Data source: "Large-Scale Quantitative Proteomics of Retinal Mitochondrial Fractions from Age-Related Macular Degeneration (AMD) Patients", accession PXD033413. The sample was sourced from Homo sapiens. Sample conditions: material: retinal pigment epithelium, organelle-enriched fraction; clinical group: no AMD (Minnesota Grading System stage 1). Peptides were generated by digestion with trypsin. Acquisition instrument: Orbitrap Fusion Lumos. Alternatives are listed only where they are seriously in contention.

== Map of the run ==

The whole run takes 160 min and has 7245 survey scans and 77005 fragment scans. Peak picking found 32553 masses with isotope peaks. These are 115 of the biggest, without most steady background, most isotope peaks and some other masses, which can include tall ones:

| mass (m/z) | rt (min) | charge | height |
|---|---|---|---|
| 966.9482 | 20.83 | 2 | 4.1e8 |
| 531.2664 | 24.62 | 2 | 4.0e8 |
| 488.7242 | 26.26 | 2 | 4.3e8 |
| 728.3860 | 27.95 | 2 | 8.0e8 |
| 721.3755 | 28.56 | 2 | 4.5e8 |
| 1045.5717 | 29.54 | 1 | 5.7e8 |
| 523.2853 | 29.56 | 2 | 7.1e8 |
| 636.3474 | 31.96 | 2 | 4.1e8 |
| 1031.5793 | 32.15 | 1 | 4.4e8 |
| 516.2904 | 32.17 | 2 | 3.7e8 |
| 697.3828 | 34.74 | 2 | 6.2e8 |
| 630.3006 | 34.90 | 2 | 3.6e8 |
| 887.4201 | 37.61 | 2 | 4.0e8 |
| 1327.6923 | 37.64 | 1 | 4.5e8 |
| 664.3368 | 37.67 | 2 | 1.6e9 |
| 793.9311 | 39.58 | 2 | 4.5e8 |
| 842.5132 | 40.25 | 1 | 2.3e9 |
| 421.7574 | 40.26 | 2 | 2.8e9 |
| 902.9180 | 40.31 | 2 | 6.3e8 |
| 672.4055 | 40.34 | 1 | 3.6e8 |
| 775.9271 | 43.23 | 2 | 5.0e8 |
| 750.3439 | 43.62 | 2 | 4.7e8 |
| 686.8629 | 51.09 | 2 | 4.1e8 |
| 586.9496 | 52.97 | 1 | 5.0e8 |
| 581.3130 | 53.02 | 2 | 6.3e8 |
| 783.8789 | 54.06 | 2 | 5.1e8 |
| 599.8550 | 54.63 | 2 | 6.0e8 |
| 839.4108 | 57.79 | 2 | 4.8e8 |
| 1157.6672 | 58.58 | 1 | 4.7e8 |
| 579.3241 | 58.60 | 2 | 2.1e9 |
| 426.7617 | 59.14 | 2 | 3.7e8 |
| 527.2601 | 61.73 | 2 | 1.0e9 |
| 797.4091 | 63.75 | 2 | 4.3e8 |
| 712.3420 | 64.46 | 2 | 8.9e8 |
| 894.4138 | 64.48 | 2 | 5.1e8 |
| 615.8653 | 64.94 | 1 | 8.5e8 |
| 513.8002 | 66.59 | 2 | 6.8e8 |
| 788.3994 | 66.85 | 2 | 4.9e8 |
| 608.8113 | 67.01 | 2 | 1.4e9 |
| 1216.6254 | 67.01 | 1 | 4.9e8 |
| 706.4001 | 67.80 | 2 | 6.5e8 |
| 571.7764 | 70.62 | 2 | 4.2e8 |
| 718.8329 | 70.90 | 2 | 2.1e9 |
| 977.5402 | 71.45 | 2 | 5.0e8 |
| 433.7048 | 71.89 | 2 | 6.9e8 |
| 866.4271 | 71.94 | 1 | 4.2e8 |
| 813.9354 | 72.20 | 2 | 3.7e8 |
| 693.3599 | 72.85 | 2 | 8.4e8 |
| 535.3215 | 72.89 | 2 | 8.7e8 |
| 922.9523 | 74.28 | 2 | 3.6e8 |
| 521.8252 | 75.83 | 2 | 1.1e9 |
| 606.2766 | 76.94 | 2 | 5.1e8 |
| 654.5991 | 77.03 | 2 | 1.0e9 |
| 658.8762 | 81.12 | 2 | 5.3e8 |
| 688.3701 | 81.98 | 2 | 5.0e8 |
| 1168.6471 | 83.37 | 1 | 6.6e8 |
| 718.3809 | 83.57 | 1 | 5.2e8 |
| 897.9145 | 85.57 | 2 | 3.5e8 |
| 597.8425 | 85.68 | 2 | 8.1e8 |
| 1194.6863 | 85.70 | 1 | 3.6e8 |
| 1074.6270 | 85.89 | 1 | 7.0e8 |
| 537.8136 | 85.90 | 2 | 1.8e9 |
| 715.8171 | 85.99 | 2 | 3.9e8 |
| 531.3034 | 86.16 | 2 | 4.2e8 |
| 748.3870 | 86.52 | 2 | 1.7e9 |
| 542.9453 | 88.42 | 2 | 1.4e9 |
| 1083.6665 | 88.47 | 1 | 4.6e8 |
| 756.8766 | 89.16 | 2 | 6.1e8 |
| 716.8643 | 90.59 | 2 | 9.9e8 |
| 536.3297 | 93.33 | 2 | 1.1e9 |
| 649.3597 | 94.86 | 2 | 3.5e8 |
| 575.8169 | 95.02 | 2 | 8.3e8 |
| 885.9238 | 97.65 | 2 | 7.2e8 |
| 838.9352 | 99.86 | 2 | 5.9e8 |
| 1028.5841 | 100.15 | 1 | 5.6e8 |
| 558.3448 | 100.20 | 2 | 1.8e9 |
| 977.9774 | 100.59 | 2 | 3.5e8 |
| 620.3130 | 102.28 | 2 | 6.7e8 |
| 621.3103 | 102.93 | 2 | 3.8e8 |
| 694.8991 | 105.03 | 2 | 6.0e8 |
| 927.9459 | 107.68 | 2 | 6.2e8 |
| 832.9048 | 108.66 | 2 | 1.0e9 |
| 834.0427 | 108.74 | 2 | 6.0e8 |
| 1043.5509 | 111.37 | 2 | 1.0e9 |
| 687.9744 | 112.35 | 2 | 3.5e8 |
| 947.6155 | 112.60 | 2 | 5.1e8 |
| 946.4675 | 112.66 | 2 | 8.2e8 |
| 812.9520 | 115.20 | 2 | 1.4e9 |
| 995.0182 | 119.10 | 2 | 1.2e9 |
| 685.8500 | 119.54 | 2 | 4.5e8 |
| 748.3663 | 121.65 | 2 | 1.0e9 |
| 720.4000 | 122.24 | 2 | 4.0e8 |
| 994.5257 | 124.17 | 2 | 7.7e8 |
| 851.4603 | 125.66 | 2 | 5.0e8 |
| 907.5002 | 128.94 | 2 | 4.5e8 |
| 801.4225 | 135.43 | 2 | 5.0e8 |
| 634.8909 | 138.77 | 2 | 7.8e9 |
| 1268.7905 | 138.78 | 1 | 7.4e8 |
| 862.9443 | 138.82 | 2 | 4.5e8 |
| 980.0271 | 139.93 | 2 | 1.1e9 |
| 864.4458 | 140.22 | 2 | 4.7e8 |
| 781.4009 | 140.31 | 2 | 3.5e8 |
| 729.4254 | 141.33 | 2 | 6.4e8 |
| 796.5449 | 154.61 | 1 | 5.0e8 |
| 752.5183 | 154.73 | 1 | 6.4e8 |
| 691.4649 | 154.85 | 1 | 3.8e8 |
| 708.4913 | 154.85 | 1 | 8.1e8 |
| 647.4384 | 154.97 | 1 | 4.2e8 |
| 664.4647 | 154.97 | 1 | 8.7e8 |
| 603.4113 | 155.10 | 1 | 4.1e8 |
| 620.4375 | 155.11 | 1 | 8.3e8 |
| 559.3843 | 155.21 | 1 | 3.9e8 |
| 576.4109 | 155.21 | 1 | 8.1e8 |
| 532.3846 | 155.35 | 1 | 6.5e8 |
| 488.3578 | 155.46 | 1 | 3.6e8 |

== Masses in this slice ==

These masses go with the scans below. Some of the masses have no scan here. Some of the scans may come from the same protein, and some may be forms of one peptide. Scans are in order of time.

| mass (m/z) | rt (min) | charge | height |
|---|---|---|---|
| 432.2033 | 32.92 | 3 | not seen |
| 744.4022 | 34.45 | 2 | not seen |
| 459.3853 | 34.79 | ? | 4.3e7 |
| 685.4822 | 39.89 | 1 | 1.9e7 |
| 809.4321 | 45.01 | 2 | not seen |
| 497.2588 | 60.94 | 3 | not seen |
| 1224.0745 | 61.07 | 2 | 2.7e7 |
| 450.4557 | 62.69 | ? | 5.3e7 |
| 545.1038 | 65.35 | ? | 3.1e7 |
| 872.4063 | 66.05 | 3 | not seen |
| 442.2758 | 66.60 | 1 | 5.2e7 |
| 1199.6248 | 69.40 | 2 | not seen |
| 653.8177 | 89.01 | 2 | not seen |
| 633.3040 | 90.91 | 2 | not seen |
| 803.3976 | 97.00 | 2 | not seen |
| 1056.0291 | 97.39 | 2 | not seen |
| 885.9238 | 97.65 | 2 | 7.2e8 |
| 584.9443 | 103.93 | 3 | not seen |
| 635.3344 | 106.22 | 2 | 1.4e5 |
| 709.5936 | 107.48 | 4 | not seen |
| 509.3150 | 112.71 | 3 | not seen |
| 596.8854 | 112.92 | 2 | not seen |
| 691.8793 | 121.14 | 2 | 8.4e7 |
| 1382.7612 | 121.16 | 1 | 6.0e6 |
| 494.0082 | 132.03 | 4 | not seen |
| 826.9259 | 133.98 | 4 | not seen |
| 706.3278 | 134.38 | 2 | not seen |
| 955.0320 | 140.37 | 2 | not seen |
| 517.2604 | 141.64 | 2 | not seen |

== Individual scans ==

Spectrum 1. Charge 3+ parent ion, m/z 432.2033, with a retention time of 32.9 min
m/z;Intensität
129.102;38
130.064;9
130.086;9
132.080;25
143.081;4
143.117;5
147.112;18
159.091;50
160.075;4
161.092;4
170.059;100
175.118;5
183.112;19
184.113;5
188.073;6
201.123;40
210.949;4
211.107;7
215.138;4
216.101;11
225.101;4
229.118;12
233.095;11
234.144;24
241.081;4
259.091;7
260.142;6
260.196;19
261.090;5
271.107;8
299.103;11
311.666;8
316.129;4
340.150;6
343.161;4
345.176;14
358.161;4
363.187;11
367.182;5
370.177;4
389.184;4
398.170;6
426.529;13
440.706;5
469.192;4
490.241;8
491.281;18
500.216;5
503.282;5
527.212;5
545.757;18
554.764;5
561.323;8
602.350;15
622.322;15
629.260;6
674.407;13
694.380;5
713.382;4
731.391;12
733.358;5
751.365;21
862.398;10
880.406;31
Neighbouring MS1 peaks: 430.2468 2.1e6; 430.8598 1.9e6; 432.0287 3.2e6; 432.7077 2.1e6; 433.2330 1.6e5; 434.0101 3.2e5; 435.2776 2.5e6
Candidate sequences:
#1 WEVEEMKESK: 99%
Source protein: Calnexin (CANX, P27824)
Ion assignments: 129.10 y1-H2O; 130.09 y1-NH3; 147.11 y1; 159.09 immonium W; 234.14 y2; 311.67 y5^2; 316.13 b2; 340.15 int EVE-H2O; 345.18 y3-H2O; 358.16 int EVE; 363.19 y3; 367.18 y6-H2O^2; 370.18 y9^3; 389.18 int EMK; 426.53 prec-NH3^3; 440.71 y7^2; 490.24 y8^2; 491.28 y4; 545.76 y9-H2O^2; 554.76 y9^2; 622.32 y5; 733.36 y6-H2O; 751.37 y6; 862.40 y7-H2O; 880.41 y7

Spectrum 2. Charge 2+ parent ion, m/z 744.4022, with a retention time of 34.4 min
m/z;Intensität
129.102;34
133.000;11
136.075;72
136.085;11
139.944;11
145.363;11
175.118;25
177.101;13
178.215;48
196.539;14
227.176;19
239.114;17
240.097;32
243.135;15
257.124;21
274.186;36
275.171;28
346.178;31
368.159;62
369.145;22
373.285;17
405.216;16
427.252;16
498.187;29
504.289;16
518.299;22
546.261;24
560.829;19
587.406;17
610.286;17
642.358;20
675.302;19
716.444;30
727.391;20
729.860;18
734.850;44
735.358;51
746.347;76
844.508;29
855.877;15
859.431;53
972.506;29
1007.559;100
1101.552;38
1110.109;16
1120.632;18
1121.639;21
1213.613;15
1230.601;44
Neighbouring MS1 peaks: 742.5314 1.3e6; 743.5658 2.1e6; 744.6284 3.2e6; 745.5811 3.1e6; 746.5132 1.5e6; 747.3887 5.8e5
Candidate sequences:
#1 GFYIYQEGVKRK: 99%
Source protein: Trifunctional enzyme subunit alpha, mitochondrial (HADHA, P40939)
Ion assignments: 129.10 y1-H2O; 136.08 immonium Y; 177.10 a2; 368.16 b3; 405.22 int IYQ; 504.29 y8^2; 560.83 y9^2; 587.41 y5; 642.36 y10^2; 716.44 y6; 844.51 y7; 1007.56 y8; 1120.63 y9; 1121.64 y9+i

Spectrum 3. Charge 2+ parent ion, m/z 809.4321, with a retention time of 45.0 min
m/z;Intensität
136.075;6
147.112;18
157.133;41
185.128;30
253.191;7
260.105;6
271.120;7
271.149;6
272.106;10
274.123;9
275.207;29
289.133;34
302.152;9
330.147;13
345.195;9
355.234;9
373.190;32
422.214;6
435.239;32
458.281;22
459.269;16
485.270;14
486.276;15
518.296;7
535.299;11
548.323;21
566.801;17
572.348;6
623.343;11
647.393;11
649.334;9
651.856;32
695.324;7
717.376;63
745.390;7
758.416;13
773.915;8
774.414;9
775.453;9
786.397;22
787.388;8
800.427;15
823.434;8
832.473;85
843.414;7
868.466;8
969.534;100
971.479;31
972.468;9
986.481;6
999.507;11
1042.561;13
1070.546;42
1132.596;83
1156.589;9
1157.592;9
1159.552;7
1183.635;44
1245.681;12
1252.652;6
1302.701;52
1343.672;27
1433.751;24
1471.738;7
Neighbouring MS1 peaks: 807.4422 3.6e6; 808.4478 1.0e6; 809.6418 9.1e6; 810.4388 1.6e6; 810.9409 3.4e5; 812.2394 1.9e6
Candidate sequences:
#1 ALMGLYHGQVLC(+57.02)KK: 99%
Source protein: Trifunctional enzyme subunit alpha, mitochondrial (HADHA, P40939)
Ion assignments: 136.08 immonium Y; 147.11 y1; 157.13 a2; 185.13 b2; 274.12 int LC(+57.02); 275.21 y2; 289.13 int C(+57.02)K; 302.15 int LMG; 345.20 a4; 373.19 b4; 422.21 b8^2; 435.24 y3; 458.28 a5; 485.27 y8^2; 486.28 b5; 548.32 y4; 566.80 y9^2; 623.34 y10^2; 647.39 y5; 649.33 b6; 651.86 y11^2; 717.38 y12^2; 758.42 y6-NH3; 773.92 y13^2; 774.41 y13^2+i; 775.45 y6; 786.40 b7; 800.43 prec-H2O^2; 832.47 y7; 843.41 b8; 969.53 y8; 971.48 b9; 1070.55 b10; 1132.60 y9; 1183.64 b11; 1245.68 y10; 1302.70 y11; 1343.67 b12; 1433.75 y12

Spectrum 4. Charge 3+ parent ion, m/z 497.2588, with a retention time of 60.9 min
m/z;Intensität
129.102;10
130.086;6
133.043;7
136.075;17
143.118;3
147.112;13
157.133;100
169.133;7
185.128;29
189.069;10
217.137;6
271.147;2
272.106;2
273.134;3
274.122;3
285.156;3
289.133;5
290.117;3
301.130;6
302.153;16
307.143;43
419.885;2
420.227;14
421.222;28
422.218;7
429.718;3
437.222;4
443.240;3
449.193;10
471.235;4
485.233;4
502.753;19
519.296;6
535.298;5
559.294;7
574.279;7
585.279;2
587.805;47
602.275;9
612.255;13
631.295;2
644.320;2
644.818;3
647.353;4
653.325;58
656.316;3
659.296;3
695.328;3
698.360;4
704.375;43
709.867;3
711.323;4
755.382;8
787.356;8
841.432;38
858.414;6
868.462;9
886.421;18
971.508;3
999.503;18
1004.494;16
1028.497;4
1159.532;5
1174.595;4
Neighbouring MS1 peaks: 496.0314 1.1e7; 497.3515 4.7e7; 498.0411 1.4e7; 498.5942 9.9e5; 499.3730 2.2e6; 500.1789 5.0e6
Compared with scan 3, the neutral mass is about 128.10 Da lighter. Shared peaks include that scan's b2 and y1. Shifted by that mass: scan 3's y3 to 307.14 (y2 here), y4 to 420.23 (y3 here), y5 to 519.30 (y4 here), y6 to 647.35 (y5 here), y7 to 704.38 (y6 here).
Candidate sequences:
#1 ALMGLYHGQVLC(+57.02)K: 99%
Source protein: Trifunctional enzyme subunit alpha, mitochondrial (HADHA, P40939)
Ion assignments: 129.10 y1-H2O; 130.09 y1-NH3; 133.04 immonium C(cam); 136.08 immonium Y; 147.11 y1; 157.13 a2; 185.13 b2; 189.07 int MG; 273.13 int YH-CO; 274.12 int LC(+57.02); 285.16 int GQV; 289.13 y2-H2O; 290.12 y2-NH3; 301.13 int YH; 302.15 int LMG; 307.14 y2; 420.23 y3; 421.22 y7^2; 471.24 int GLYH; 502.75 y8^2; 519.30 y4; 559.29 y9^2; 587.81 y10^2; 647.35 y5; 653.33 y11^2; 704.38 y6; 709.87 y12^2; 841.43 y7; 1004.49 y8; 1174.60 y10

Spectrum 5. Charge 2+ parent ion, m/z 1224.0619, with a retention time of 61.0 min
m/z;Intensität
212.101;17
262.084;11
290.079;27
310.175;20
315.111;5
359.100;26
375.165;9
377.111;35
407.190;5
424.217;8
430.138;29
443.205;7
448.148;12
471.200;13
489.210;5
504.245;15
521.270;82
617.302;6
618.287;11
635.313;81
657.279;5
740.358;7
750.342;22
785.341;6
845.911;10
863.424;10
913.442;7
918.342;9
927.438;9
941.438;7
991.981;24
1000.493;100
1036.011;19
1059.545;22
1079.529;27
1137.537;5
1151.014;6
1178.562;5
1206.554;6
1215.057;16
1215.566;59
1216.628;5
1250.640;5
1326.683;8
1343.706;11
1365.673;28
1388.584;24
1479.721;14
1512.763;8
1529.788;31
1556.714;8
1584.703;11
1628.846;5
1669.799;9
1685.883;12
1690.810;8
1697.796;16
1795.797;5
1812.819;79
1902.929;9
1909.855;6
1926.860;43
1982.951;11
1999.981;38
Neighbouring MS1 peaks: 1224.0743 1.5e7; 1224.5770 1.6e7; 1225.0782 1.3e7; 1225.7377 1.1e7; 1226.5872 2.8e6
Candidate sequences:
#1 C(+57.02)ESAPGC(+57.02)GVWQRPVIDNPNYK: 99%
Source protein: Calnexin (CANX, P27824)
Ion assignments: 212.10 int NP; 262.08 a2; 290.08 b2; 310.18 y2; 315.11 int PGC(+57.02); 359.10 b3-H2O; 375.17 int PNY; 377.11 b3; 407.19 y3-NH3; 424.22 y3; 430.14 b4-H2O; 448.15 b4; 471.20 int PGC(+57.02)GV; 489.21 int NPNY; 504.25 y4-NH3; 521.27 y4; 618.29 y5-NH3; 635.31 y5; 657.28 int PGC(+57.02)GVW; 750.34 y6; 863.42 y7; 918.34 b9; 991.98 y17-NH3^2; 1000.49 y17^2; 1036.01 y18^2; 1059.55 y9; 1079.53 y19^2; 1151.01 b20^2; 1215.06 prec-H2O^2; 1326.68 y11-NH3; 1343.71 y11; 1388.58 b12; 1512.76 y12-NH3; 1529.79 y12; 1556.71 a14; 1584.70 b14; 1628.85 y13; 1669.80 a15; 1685.88 y14; 1697.80 b15; 1795.80 b16-NH3; 1812.82 b16; 1902.93 y16; 1926.86 b17; 1982.95 y17-NH3; 1999.98 y17

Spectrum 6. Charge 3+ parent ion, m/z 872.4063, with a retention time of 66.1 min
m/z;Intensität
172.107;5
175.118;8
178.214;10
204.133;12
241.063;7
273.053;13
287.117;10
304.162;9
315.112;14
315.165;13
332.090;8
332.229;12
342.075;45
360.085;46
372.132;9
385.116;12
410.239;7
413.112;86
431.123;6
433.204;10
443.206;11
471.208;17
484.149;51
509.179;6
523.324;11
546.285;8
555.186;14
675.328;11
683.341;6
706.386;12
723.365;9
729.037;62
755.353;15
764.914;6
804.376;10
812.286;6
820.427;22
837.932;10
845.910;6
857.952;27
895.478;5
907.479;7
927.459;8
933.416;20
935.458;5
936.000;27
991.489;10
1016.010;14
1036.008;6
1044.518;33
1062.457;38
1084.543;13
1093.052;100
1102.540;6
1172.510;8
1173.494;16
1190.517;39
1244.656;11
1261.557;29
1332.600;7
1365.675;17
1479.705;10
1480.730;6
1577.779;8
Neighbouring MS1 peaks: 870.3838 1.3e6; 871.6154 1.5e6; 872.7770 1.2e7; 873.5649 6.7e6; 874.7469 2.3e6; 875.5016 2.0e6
Candidate sequences:
#1 C(+39.99)ESAPGC(+57.02)GVWQRPVIDNPNYKGK: 75%
Source protein: Calnexin (CANX, P27824), if the peptide is right
Ion assignments: 204.13 y2; 273.05 b2; 315.11 int PGC(+57.02); 332.09 a3; 332.23 y3; 342.08 b3-H2O; 360.09 b3; 372.13 int PGC(+57.02)G; 413.11 b4-H2O; 431.12 b4; 706.39 y6; 764.91 y13^2; 820.43 y7; 857.95 y14^2; 907.48 y15^2; 935.46 y8; 936.00 y16^2; 1016.01 y17^2; 1036.01 y18-NH3^2; 1044.52 y18^2; 1084.54 y19-NH3^2; 1093.05 y19^2; 1244.66 y11

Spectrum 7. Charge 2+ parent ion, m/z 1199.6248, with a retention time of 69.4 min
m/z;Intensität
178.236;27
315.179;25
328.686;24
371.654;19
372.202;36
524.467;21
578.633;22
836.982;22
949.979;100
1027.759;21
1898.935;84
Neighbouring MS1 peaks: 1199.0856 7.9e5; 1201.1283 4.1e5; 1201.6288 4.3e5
Candidate sequences:
#1 GKWKPPMIDNPSYQGIWKPR: 60%
Source protein: Calnexin (CANX, P27824), if the peptide is right
Ion assignments: 315.18 int KW; 372.20 b3; 949.98 y16^2; 1898.94 y16

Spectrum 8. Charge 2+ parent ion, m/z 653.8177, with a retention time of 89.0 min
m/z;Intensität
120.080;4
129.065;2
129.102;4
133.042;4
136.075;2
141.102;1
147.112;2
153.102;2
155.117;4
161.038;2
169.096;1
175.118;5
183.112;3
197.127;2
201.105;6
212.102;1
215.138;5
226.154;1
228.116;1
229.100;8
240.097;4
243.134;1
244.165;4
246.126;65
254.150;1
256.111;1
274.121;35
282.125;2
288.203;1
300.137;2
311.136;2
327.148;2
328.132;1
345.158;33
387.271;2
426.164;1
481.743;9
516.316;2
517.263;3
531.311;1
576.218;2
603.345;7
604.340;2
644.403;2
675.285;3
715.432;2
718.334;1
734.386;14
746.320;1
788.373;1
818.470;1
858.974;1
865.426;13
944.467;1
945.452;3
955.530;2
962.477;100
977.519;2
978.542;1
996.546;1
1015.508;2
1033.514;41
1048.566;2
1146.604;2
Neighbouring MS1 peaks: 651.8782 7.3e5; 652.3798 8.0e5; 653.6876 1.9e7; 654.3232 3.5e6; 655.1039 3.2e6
Candidate sequences:
#1 C(+57.02)LAPMMSEVIR: 99%
Source protein: Trifunctional enzyme subunit alpha, mitochondrial (HADHA, P40939)
Ion assignments: 133.04 a1; 141.10 int AP-CO; 169.10 int AP; 175.12 y1; 201.11 int PM-CO; 229.10 int PM; 246.13 a2; 256.11 b2-H2O; 274.12 b2; 288.20 y2; 300.14 int APM; 327.15 b3-H2O; 345.16 b3; 387.27 y3; 481.74 y8^2; 516.32 y4; 517.26 y9^2; 576.22 int PMMSE; 603.35 y5; 675.29 int PMMSEV; 734.39 y6; 865.43 y7; 944.47 y8-H2O; 945.45 y8-NH3; 962.48 y8; 1015.51 y9-H2O; 1033.51 y9; 1146.60 y10

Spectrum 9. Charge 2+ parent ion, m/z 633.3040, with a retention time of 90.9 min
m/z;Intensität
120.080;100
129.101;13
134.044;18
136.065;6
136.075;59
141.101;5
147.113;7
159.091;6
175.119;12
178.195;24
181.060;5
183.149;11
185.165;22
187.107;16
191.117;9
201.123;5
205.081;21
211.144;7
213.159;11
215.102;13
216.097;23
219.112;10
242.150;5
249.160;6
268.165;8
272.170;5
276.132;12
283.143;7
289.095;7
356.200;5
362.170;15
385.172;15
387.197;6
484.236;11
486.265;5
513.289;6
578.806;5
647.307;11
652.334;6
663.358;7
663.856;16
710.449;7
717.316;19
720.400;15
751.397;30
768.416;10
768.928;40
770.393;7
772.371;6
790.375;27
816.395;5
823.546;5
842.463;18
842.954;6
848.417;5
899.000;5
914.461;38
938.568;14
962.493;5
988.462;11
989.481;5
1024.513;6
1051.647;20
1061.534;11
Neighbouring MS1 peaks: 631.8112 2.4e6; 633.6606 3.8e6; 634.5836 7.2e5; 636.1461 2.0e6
Candidate sequences:
#1 APVPTGEVYFAD: 99%
Source protein: Calnexin (CANX, P27824)
Ion assignments: 120.08 immonium F; 134.04 y1; 136.08 immonium Y; 141.10 a2; 205.08 y2; 268.17 b3; 385.17 int PTGE; 484.24 int PTGEV; 652.33 b7; 751.40 b8; 914.46 b9; 1061.53 b10

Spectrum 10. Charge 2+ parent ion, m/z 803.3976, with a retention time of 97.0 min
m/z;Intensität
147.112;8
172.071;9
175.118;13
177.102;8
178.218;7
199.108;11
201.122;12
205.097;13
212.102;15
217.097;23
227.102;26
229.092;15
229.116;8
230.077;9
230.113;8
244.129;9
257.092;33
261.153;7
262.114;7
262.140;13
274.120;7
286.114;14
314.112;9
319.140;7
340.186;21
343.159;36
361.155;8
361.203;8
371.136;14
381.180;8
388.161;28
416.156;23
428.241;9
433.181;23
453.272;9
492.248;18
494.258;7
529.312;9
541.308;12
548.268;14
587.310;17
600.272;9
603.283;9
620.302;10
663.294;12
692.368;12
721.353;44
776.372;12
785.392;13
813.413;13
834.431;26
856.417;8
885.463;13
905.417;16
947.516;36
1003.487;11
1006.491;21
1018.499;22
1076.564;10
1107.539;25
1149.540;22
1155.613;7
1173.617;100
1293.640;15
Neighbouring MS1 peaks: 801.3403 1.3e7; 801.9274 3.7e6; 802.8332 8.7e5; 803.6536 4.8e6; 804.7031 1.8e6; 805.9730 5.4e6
Candidate sequences:
#1 FGGGNPELLTQMVS(+27.99)K: 90%
Source protein: Trifunctional enzyme subunit alpha, mitochondrial (HADHA, P40939)
Ion assignments: 147.11 y1; 172.07 int GN; 177.10 a2; 199.11 int PE-CO; 205.10 b2; 212.10 int NP; 227.10 int PE; 229.09 int GGN; 230.11 int TQ; 244.13 y2-H2O; 262.11 b3; 262.14 y2; 286.11 int GGGN; 319.14 b4; 340.19 int PEL; 361.16 int TQM; 361.20 y3; 416.16 b5-NH3; 433.18 b5; 453.27 int PELL; 492.25 y4; 587.31 y10^2; 603.28 y5-NH3; 620.30 y5; 721.35 y6; 834.43 y7; 947.52 y8; 1076.56 y9; 1155.61 y10-H2O; 1173.62 y10

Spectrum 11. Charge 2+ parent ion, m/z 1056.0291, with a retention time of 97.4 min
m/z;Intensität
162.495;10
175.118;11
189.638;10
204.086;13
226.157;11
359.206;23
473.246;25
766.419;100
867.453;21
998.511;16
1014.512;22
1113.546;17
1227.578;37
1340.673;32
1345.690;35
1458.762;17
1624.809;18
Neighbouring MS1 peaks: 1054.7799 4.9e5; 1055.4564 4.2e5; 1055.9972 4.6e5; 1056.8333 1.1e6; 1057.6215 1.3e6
Candidate sequences:
#1 SVVNSGNLLNDMTPPVNPSR: 99%
Source protein: Calnexin (CANX, P27824)
Ion assignments: 175.12 y1; 359.21 y3; 473.25 y4; 766.42 y7; 867.45 y8; 998.51 b10; 1113.55 b11; 1227.58 y11; 1340.67 y12; 1624.81 y15

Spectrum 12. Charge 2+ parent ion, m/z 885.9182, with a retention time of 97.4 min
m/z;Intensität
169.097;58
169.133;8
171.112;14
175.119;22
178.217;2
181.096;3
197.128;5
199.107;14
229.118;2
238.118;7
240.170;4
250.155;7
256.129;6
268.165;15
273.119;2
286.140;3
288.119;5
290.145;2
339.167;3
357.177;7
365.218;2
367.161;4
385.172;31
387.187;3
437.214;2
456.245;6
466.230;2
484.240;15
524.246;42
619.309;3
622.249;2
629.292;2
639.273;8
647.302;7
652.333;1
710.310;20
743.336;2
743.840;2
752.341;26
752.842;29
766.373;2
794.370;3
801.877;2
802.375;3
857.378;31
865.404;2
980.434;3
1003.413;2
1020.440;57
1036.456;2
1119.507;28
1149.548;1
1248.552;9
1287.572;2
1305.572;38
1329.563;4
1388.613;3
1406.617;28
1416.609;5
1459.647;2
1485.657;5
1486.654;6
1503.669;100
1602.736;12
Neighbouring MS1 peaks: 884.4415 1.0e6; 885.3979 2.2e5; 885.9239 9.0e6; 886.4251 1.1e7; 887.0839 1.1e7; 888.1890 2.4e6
Against scan 9, the neutral mass is about 505.23 Da heavier. The peaks in common include that scan's b3 and b7. Shifted by that mass: that scan's y1 to 639.27 (y5 here), y2 to 710.31 (y6 here).
Candidate sequences:
#1 APVPTGEVYFADSFDR: 99%
Source protein: Calnexin (CANX, P27824)
Ion assignments: 169.10 b2; 169.13 int PV-CO; 171.11 int PT-CO; 175.12 y1; 181.10 int PT-H2O; 197.13 int PV; 199.11 int PT; 229.12 int EV; 238.12 int PTG-H2O; 240.17 a3; 250.16 b3-H2O; 256.13 int PTG; 268.17 b3; 273.12 y2-NH3; 286.14 int GEV; 288.12 int TGE; 290.15 y2; 365.22 b4; 385.17 int PTGE; 387.19 int TGEV; 437.21 y3; 484.24 int PTGEV; 524.25 y4; 622.25 y5-NH3; 639.27 y5; 647.30 int PTGEVY; 652.33 b7; 710.31 y6; 743.34 y13-H2O^2; 743.84 y13-H2O^2+i; 752.34 y13^2; 752.84 y13^2+i; 801.88 y14^2; 802.38 y14^2+i; 857.38 y7; 1003.41 y8-NH3; 1020.44 y8; 1119.51 y9; 1248.55 y10; 1287.57 y11-H2O; 1305.57 y11; 1388.61 y12-H2O; 1406.62 y12; 1485.66 y13-H2O; 1486.65 y13-NH3; 1503.67 y13; 1602.74 y14

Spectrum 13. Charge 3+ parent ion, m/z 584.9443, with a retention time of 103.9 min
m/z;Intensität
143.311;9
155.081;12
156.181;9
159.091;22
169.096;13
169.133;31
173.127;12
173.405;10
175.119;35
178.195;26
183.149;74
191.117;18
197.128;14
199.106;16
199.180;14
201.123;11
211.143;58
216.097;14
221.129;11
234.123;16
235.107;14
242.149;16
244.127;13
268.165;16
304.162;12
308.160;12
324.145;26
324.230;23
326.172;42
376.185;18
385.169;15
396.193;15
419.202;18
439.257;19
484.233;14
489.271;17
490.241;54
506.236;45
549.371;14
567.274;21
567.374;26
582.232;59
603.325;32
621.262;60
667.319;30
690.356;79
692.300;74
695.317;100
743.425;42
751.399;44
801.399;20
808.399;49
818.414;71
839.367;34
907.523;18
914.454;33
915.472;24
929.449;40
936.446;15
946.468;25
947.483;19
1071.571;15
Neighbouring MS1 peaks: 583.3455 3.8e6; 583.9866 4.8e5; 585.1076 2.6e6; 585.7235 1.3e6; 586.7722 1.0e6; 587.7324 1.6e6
Against scan 12, this peptide measures about 18.01 Da lighter. The peaks in common include that scan's b2, b3 and y1. Shifted by that mass: scan 12's y3 to 419.20, y4 to 506.24, y5 to 621.26, y6 to 692.30, y7 to 839.37.
Candidate sequences:
#1 APVPTGEVYFADSFD(-18.01)R: 85%
Source protein: Calnexin (CANX, P27824)
Ion assignments: 169.10 b2; 175.12 y1; 268.17 b3; 385.17 int PTGE; 419.20 y3; 506.24 y4; 621.26 y5; 692.30 y6; 751.40 b8; 839.37 y7; 914.45 b9

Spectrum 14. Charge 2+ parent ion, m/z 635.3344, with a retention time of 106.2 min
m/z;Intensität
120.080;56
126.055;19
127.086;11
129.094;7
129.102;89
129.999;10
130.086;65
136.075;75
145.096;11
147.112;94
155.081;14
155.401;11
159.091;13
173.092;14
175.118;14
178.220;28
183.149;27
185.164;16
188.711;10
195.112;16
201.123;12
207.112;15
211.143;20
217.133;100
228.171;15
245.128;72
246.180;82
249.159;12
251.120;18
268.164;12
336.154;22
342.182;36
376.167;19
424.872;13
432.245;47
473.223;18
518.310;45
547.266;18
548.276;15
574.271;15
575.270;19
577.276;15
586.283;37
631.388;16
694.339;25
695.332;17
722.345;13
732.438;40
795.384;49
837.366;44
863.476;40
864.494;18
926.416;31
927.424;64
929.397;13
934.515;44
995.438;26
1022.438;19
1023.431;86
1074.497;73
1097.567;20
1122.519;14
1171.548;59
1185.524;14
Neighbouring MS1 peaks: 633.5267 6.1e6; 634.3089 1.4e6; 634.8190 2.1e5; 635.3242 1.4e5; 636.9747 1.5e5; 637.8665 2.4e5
Candidate sequences:
#1 TAYAMTIPFVR: 99%
Source protein: Trifunctional enzyme subunit alpha, mitochondrial (HADHA, P40939)
Ion assignments: 120.08 immonium F; 136.08 immonium Y; 145.10 a2; 155.08 b2-H2O; 173.09 b2; 175.12 y1; 336.15 b3; 432.25 y7^2; 518.31 y4; 631.39 y5; 732.44 y6; 863.48 y7; 934.52 y8; 1097.57 y9

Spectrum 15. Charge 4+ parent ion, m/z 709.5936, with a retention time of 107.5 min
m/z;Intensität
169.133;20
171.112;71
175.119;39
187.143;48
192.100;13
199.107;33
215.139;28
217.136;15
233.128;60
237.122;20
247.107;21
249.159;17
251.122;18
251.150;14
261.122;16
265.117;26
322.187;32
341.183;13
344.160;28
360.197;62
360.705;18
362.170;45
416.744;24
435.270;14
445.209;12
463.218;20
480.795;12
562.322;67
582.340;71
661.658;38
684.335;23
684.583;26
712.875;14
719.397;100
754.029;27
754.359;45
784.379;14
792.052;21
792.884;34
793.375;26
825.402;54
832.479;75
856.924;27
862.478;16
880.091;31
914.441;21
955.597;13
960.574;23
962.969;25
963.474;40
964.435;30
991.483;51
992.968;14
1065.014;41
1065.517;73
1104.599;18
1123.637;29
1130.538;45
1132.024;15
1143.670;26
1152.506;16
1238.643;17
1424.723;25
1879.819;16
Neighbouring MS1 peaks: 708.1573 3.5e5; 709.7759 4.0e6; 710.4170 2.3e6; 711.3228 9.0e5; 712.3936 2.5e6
Candidate sequences:
#1 TPYTIMFGPDKC(+57.02)GEDYKLHFIFR: 99%
Source protein: Calnexin (CANX, P27824)
Ion assignments: 171.11 a2; 175.12 y1; 187.14 int TI-CO; 199.11 b2; 215.14 int TI; 233.13 int PY-CO; 237.12 int YT-CO; 247.11 int YT-H2O; 251.15 int LH; 261.12 int PY; 265.12 int YT; 322.19 y2; 341.18 int PDK; 344.16 b3-H2O; 362.17 b3; 416.74 y6^2; 435.27 y3; 445.21 b4-H2O; 463.22 b4; 480.80 y7^2; 562.32 y8^2; 582.34 y4; 684.34 y22^4; 684.58 y22^4+i; 712.88 y11^2; 719.40 y5; 754.03 y18^3; 754.36 y18^3+i; 792.88 y12^2; 825.40 y20^3; 832.48 y6; 856.92 y13^2; 914.44 y14^2; 960.57 y7; 962.97 y15^2; 963.47 y15^2+i; 991.48 y16^2; 1065.01 y17^2; 1065.52 y17^2+i; 1123.64 y8; 1130.54 y18^2; 1424.72 y11

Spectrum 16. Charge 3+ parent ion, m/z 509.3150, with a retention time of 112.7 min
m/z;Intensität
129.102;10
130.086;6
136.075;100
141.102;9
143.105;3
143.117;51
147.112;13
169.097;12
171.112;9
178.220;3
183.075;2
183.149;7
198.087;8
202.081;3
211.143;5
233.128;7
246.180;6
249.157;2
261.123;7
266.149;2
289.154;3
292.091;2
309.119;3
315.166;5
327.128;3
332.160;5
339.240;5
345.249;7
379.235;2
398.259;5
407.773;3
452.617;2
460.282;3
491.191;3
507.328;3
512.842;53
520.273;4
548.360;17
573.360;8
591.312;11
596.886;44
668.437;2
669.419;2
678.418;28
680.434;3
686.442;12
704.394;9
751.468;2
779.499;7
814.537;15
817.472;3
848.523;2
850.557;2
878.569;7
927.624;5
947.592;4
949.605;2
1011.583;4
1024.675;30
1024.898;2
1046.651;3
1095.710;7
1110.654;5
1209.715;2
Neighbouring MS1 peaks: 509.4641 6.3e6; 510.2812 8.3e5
Candidate sequences:
#1 GLYPAPLKIIDVVK: 99%
Source protein: Trifunctional enzyme subunit alpha, mitochondrial (HADHA, P40939)
Ion assignments: 129.10 y1-H2O; 130.09 y1-NH3; 136.08 immonium Y; 141.10 int PA-CO; 143.12 a2; 147.11 y1; 169.10 int PA; 171.11 b2; 183.15 int PL-CO; 211.14 int PL; 233.13 int YP-CO; 246.18 y2; 261.12 int YP; 266.15 int PAP; 332.16 int YPA; 339.24 int PLK; 345.25 y3; 379.24 int PAPL; 398.26 y11^3; 407.77 y7^2; 452.62 y12^3; 507.33 int PAPLK; 512.84 y9^2; 548.36 y10^2; 573.36 y5; 596.89 y11^2; 668.44 y6-H2O; 669.42 y6-NH3; 678.42 y12^2; 680.43 int PLKIID; 686.44 y6; 814.54 y7; 927.62 y8; 1024.68 y9; 1095.71 y10

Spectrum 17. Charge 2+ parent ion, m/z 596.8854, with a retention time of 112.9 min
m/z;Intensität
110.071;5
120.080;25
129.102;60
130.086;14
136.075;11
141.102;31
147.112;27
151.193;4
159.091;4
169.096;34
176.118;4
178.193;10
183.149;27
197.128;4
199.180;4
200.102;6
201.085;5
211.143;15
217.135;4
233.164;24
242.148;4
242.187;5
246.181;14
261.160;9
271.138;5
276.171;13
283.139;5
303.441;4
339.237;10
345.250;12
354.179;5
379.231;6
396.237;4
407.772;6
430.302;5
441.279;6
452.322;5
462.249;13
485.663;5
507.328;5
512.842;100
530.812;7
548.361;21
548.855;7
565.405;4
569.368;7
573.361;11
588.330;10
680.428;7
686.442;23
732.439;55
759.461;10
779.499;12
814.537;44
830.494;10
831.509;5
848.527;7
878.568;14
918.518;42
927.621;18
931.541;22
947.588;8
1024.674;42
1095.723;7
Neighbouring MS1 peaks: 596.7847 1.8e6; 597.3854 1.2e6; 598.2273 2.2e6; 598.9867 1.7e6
Relative to scan 16, the neutral mass is about 333.17 Da lighter. The peaks in common include that scan's y6, y7, y7^2, y8, y9, y9^2, y10 and y10^2.
Candidate sequences:
#1 PAPLKIIDVVK: 99%
Source protein: Trifunctional enzyme subunit alpha, mitochondrial (HADHA, P40939)
Ion assignments: 129.10 y1-H2O; 130.09 y1-NH3; 141.10 a2; 147.11 y1; 169.10 b2; 183.15 int PL-CO; 211.14 int PL; 242.19 int LK; 246.18 y2; 339.24 int PLK; 345.25 y3; 379.23 b4; 407.77 y7^2; 452.32 int PLKI; 507.33 b5; 512.84 y9^2; 548.36 y10^2; 565.41 int PLKII; 573.36 y5; 680.43 int PLKIID; 686.44 y6; 814.54 y7; 831.51 b8-NH3; 848.53 b8; 927.62 y8; 947.59 b9; 1024.67 y9; 1095.72 y10

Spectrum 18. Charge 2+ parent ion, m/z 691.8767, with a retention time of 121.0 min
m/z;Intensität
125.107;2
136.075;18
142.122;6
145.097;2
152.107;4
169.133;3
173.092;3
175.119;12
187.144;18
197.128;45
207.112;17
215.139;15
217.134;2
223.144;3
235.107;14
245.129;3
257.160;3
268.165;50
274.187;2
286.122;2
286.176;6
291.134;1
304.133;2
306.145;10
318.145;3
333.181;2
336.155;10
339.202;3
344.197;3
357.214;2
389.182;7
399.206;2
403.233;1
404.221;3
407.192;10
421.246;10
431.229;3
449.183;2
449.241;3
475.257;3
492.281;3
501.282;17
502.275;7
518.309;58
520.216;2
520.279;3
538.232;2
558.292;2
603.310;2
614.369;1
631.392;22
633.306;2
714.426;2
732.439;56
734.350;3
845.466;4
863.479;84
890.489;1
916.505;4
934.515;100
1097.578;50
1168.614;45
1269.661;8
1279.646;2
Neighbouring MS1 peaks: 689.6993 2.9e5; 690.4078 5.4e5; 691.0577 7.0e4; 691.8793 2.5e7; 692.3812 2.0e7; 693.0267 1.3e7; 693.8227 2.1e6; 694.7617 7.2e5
Relative to scan 14, this peptide measures about 113.08 Da heavier. The peaks in common include that scan's y1, y4, y5, y6, y7, y8 and y9. Moved by the same mass: scan 14's b2 to 286.18 (b3 here), b3 to 449.24 (b4 here).
Candidate sequences:
#1 LTAYAMTIPFVR: 99%
Source protein: Trifunctional enzyme subunit alpha, mitochondrial (HADHA, P40939)
Ion assignments: 136.08 immonium Y; 145.10 int TA-CO; 173.09 int TA; 175.12 y1; 187.14 a2; 197.13 b2-H2O; 207.11 int AY-CO; 215.14 b2; 217.13 int PF-CO; 235.11 int AY; 245.13 int PF; 257.16 y2-NH3; 268.17 b3-H2O; 274.19 y2; 286.12 int AMT-H2O; 286.18 b3; 304.13 int AMT; 306.15 int AYA; 318.15 int TAY-H2O; 336.16 int TAY; 344.20 int PFV; 407.19 int TAYA; 421.25 a4; 431.23 b4-H2O; 449.24 b4; 492.28 a5; 501.28 y4-NH3; 518.31 y4; 520.28 b5; 614.37 y5-NH3; 631.39 y5; 633.31 b6-H2O; 714.43 y6-H2O; 732.44 y6; 734.35 b7-H2O; 845.47 y7-H2O; 863.48 y7; 916.51 y8-H2O; 934.52 y8; 1097.58 y9; 1168.61 y10; 1269.66 y11

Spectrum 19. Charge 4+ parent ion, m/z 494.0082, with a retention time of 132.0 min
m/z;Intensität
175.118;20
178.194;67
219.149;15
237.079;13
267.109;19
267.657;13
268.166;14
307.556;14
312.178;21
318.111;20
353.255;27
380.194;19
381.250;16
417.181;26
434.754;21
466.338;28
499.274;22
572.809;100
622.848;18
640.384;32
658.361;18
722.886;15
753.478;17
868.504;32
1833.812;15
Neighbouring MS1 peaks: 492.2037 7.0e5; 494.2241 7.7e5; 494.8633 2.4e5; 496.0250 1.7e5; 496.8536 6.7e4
Candidate sequences:
#1 ADMVIEAVFEDLSLKHR: 99%
Source protein: Trifunctional enzyme subunit alpha, mitochondrial (HADHA, P40939)
Ion assignments: 175.12 y1; 312.18 y2; 318.11 b3; 417.18 b4; 434.75 y7^2; 499.27 y8^2; 572.81 y9^2; 640.38 y5; 753.48 y6; 868.50 y7

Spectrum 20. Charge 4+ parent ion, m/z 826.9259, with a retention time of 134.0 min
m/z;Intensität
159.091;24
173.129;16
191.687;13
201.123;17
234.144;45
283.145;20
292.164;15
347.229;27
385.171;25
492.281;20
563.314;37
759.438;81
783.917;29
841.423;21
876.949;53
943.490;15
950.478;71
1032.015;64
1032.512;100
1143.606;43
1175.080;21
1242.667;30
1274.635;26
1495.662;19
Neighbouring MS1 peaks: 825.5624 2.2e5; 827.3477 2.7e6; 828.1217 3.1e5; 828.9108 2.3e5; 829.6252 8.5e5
Candidate sequences:
#1 VTYKAPVPTGEVYFADSFDRGTLSGWILSK: 90%
Source protein: Calnexin (CANX, P27824)
Ion assignments: 159.09 immonium W; 173.13 a2; 201.12 b2; 234.14 y2; 292.16 int YK; 347.23 y3; 385.17 int PTGE; 492.28 b4; 563.31 b5; 759.44 b7; 783.92 y14^2; 841.42 y15^2; 876.95 y16^2; 950.48 y17^2; 1032.02 y18^2; 1032.51 y18^2+i; 1143.61 b11; 1242.67 b12

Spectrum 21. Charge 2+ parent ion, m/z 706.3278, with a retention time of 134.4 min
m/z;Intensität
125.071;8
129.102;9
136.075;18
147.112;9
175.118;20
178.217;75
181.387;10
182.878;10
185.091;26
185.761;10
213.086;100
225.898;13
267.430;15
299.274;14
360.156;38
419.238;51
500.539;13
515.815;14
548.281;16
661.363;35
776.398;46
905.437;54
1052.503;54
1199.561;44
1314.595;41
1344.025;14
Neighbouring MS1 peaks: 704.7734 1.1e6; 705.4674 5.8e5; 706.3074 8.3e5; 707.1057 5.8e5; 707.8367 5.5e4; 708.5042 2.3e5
Candidate sequences:
#1 PDFFEDLEPFR: 99%
Source protein: Calnexin (CANX, P27824)
Ion assignments: 175.12 y1; 185.09 a2; 213.09 b2; 360.16 b3; 419.24 y3; 548.28 y4; 661.36 y5; 776.40 y6; 905.44 y7; 1052.50 y8; 1199.56 y9; 1314.60 y10

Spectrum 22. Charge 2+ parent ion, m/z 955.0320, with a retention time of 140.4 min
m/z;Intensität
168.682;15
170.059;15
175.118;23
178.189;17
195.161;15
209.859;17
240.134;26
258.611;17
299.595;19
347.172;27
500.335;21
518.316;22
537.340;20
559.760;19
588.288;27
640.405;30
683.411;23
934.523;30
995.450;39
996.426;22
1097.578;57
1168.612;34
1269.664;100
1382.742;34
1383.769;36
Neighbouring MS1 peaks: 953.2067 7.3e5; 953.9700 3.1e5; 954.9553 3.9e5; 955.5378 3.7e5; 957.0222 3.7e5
Relative to scan 18, this peptide measures about 526.31 Da heavier. Recurring here: that scan's y1, y4, y8, y9, y10 and y11.
Candidate sequences:
#1 GLVEKLTAYAMTIPFVR: 90%
Source protein: Trifunctional enzyme subunit alpha, mitochondrial (HADHA, P40939)
Ion assignments: 175.12 y1; 518.32 y4; 640.41 b6; 934.52 y8; 1097.58 y9; 1168.61 y10; 1269.66 y11; 1382.74 y12

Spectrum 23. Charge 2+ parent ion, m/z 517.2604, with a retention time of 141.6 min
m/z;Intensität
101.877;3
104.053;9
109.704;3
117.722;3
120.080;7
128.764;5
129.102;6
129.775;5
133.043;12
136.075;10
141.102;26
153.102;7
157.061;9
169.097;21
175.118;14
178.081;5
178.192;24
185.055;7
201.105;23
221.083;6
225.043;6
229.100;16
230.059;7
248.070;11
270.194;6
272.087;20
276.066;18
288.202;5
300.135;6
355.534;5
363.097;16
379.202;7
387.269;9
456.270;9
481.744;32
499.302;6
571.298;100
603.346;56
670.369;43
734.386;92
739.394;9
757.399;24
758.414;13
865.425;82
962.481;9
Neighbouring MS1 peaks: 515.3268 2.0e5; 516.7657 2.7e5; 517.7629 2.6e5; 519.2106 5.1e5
Against scan 8, the neutral mass is about 273.11 Da lighter. Shared peaks include that scan's y1, y2, y3, y5, y6, y7, y8 and y8^2.
Candidate sequences:
#1 APMMSEVIR: 99%
Source protein: Trifunctional enzyme subunit alpha, mitochondrial (HADHA, P40939)
Ion assignments: 104.05 immonium M; 141.10 a2; 169.10 b2; 175.12 y1; 201.11 int PM-CO; 229.10 int PM; 270.19 y2-H2O; 288.20 y2; 300.14 b3; 387.27 y3; 481.74 y8^2; 603.35 y5; 734.39 y6; 865.43 y7; 962.48 y8

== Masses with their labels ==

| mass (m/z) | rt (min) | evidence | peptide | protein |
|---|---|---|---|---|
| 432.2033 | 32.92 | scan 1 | WEVEEMKESK | CANX |
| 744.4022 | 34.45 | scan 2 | GFYIYQEGVKRK | HADHA |
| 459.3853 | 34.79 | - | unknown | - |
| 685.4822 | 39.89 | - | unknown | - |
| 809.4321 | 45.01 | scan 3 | ALMGLYHGQVLC(+57.02)KK | HADHA |
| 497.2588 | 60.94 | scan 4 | ALMGLYHGQVLC(+57.02)K | HADHA |
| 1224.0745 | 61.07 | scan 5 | C(+57.02)ESAPGC(+57.02)GVWQRPVIDNPNYK | CANX |
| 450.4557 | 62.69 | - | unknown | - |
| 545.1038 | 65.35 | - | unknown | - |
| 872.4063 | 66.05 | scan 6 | C(+39.99)ESAPGC(+57.02)GVWQRPVIDNPNYKGK (uncertain) | CANX, if the peptide is right |
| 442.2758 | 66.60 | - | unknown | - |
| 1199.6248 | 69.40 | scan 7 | GKWKPPMIDNPSYQGIWKPR (uncertain) | CANX, if the peptide is right |
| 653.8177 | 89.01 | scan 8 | C(+57.02)LAPMMSEVIR | HADHA |
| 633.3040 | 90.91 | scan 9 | APVPTGEVYFAD | CANX |
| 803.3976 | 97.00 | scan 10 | FGGGNPELLTQMVS(+27.99)K | HADHA |
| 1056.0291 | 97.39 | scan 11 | SVVNSGNLLNDMTPPVNPSR | CANX |
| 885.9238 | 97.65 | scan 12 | APVPTGEVYFADSFDR | CANX |
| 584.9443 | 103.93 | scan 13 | APVPTGEVYFADSFD(-18.01)R | CANX |
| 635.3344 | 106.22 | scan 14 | TAYAMTIPFVR | HADHA |
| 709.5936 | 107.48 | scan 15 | TPYTIMFGPDKC(+57.02)GEDYKLHFIFR | CANX |
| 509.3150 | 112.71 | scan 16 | GLYPAPLKIIDVVK | HADHA |
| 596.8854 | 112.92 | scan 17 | PAPLKIIDVVK | HADHA |
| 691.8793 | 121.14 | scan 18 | LTAYAMTIPFVR | HADHA |
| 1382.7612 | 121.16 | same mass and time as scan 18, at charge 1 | LTAYAMTIPFVR | HADHA |
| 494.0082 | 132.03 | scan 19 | ADMVIEAVFEDLSLKHR | HADHA |
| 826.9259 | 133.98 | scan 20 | VTYKAPVPTGEVYFADSFDRGTLSGWILSK | CANX |
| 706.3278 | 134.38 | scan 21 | PDFFEDLEPFR | CANX |
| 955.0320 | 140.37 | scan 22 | GLVEKLTAYAMTIPFVR | HADHA |
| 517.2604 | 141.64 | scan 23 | APMMSEVIR | HADHA |

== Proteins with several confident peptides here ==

- Scans 1, 5, 9, 11, 12, 13, 15, 20 and 21: 8 peptides of Calnexin (CANX, P27824). These scans cover residues 58-87, 104-113, 183-205, 255-274, 360-380 and 405-415 of its 592 residues. Scans 6 and 7 may belong here too.
- Scans 2, 3, 4, 8, 10, 14, 16, 17, 18, 19, 22 and 23: 12 peptides of Trifunctional enzyme subunit alpha, mitochondrial (HADHA, P40939). These scans cover residues 263-279, 296-309, 338-351, 441-457, 550-560, 611-625 and 635-646 of its 763 residues.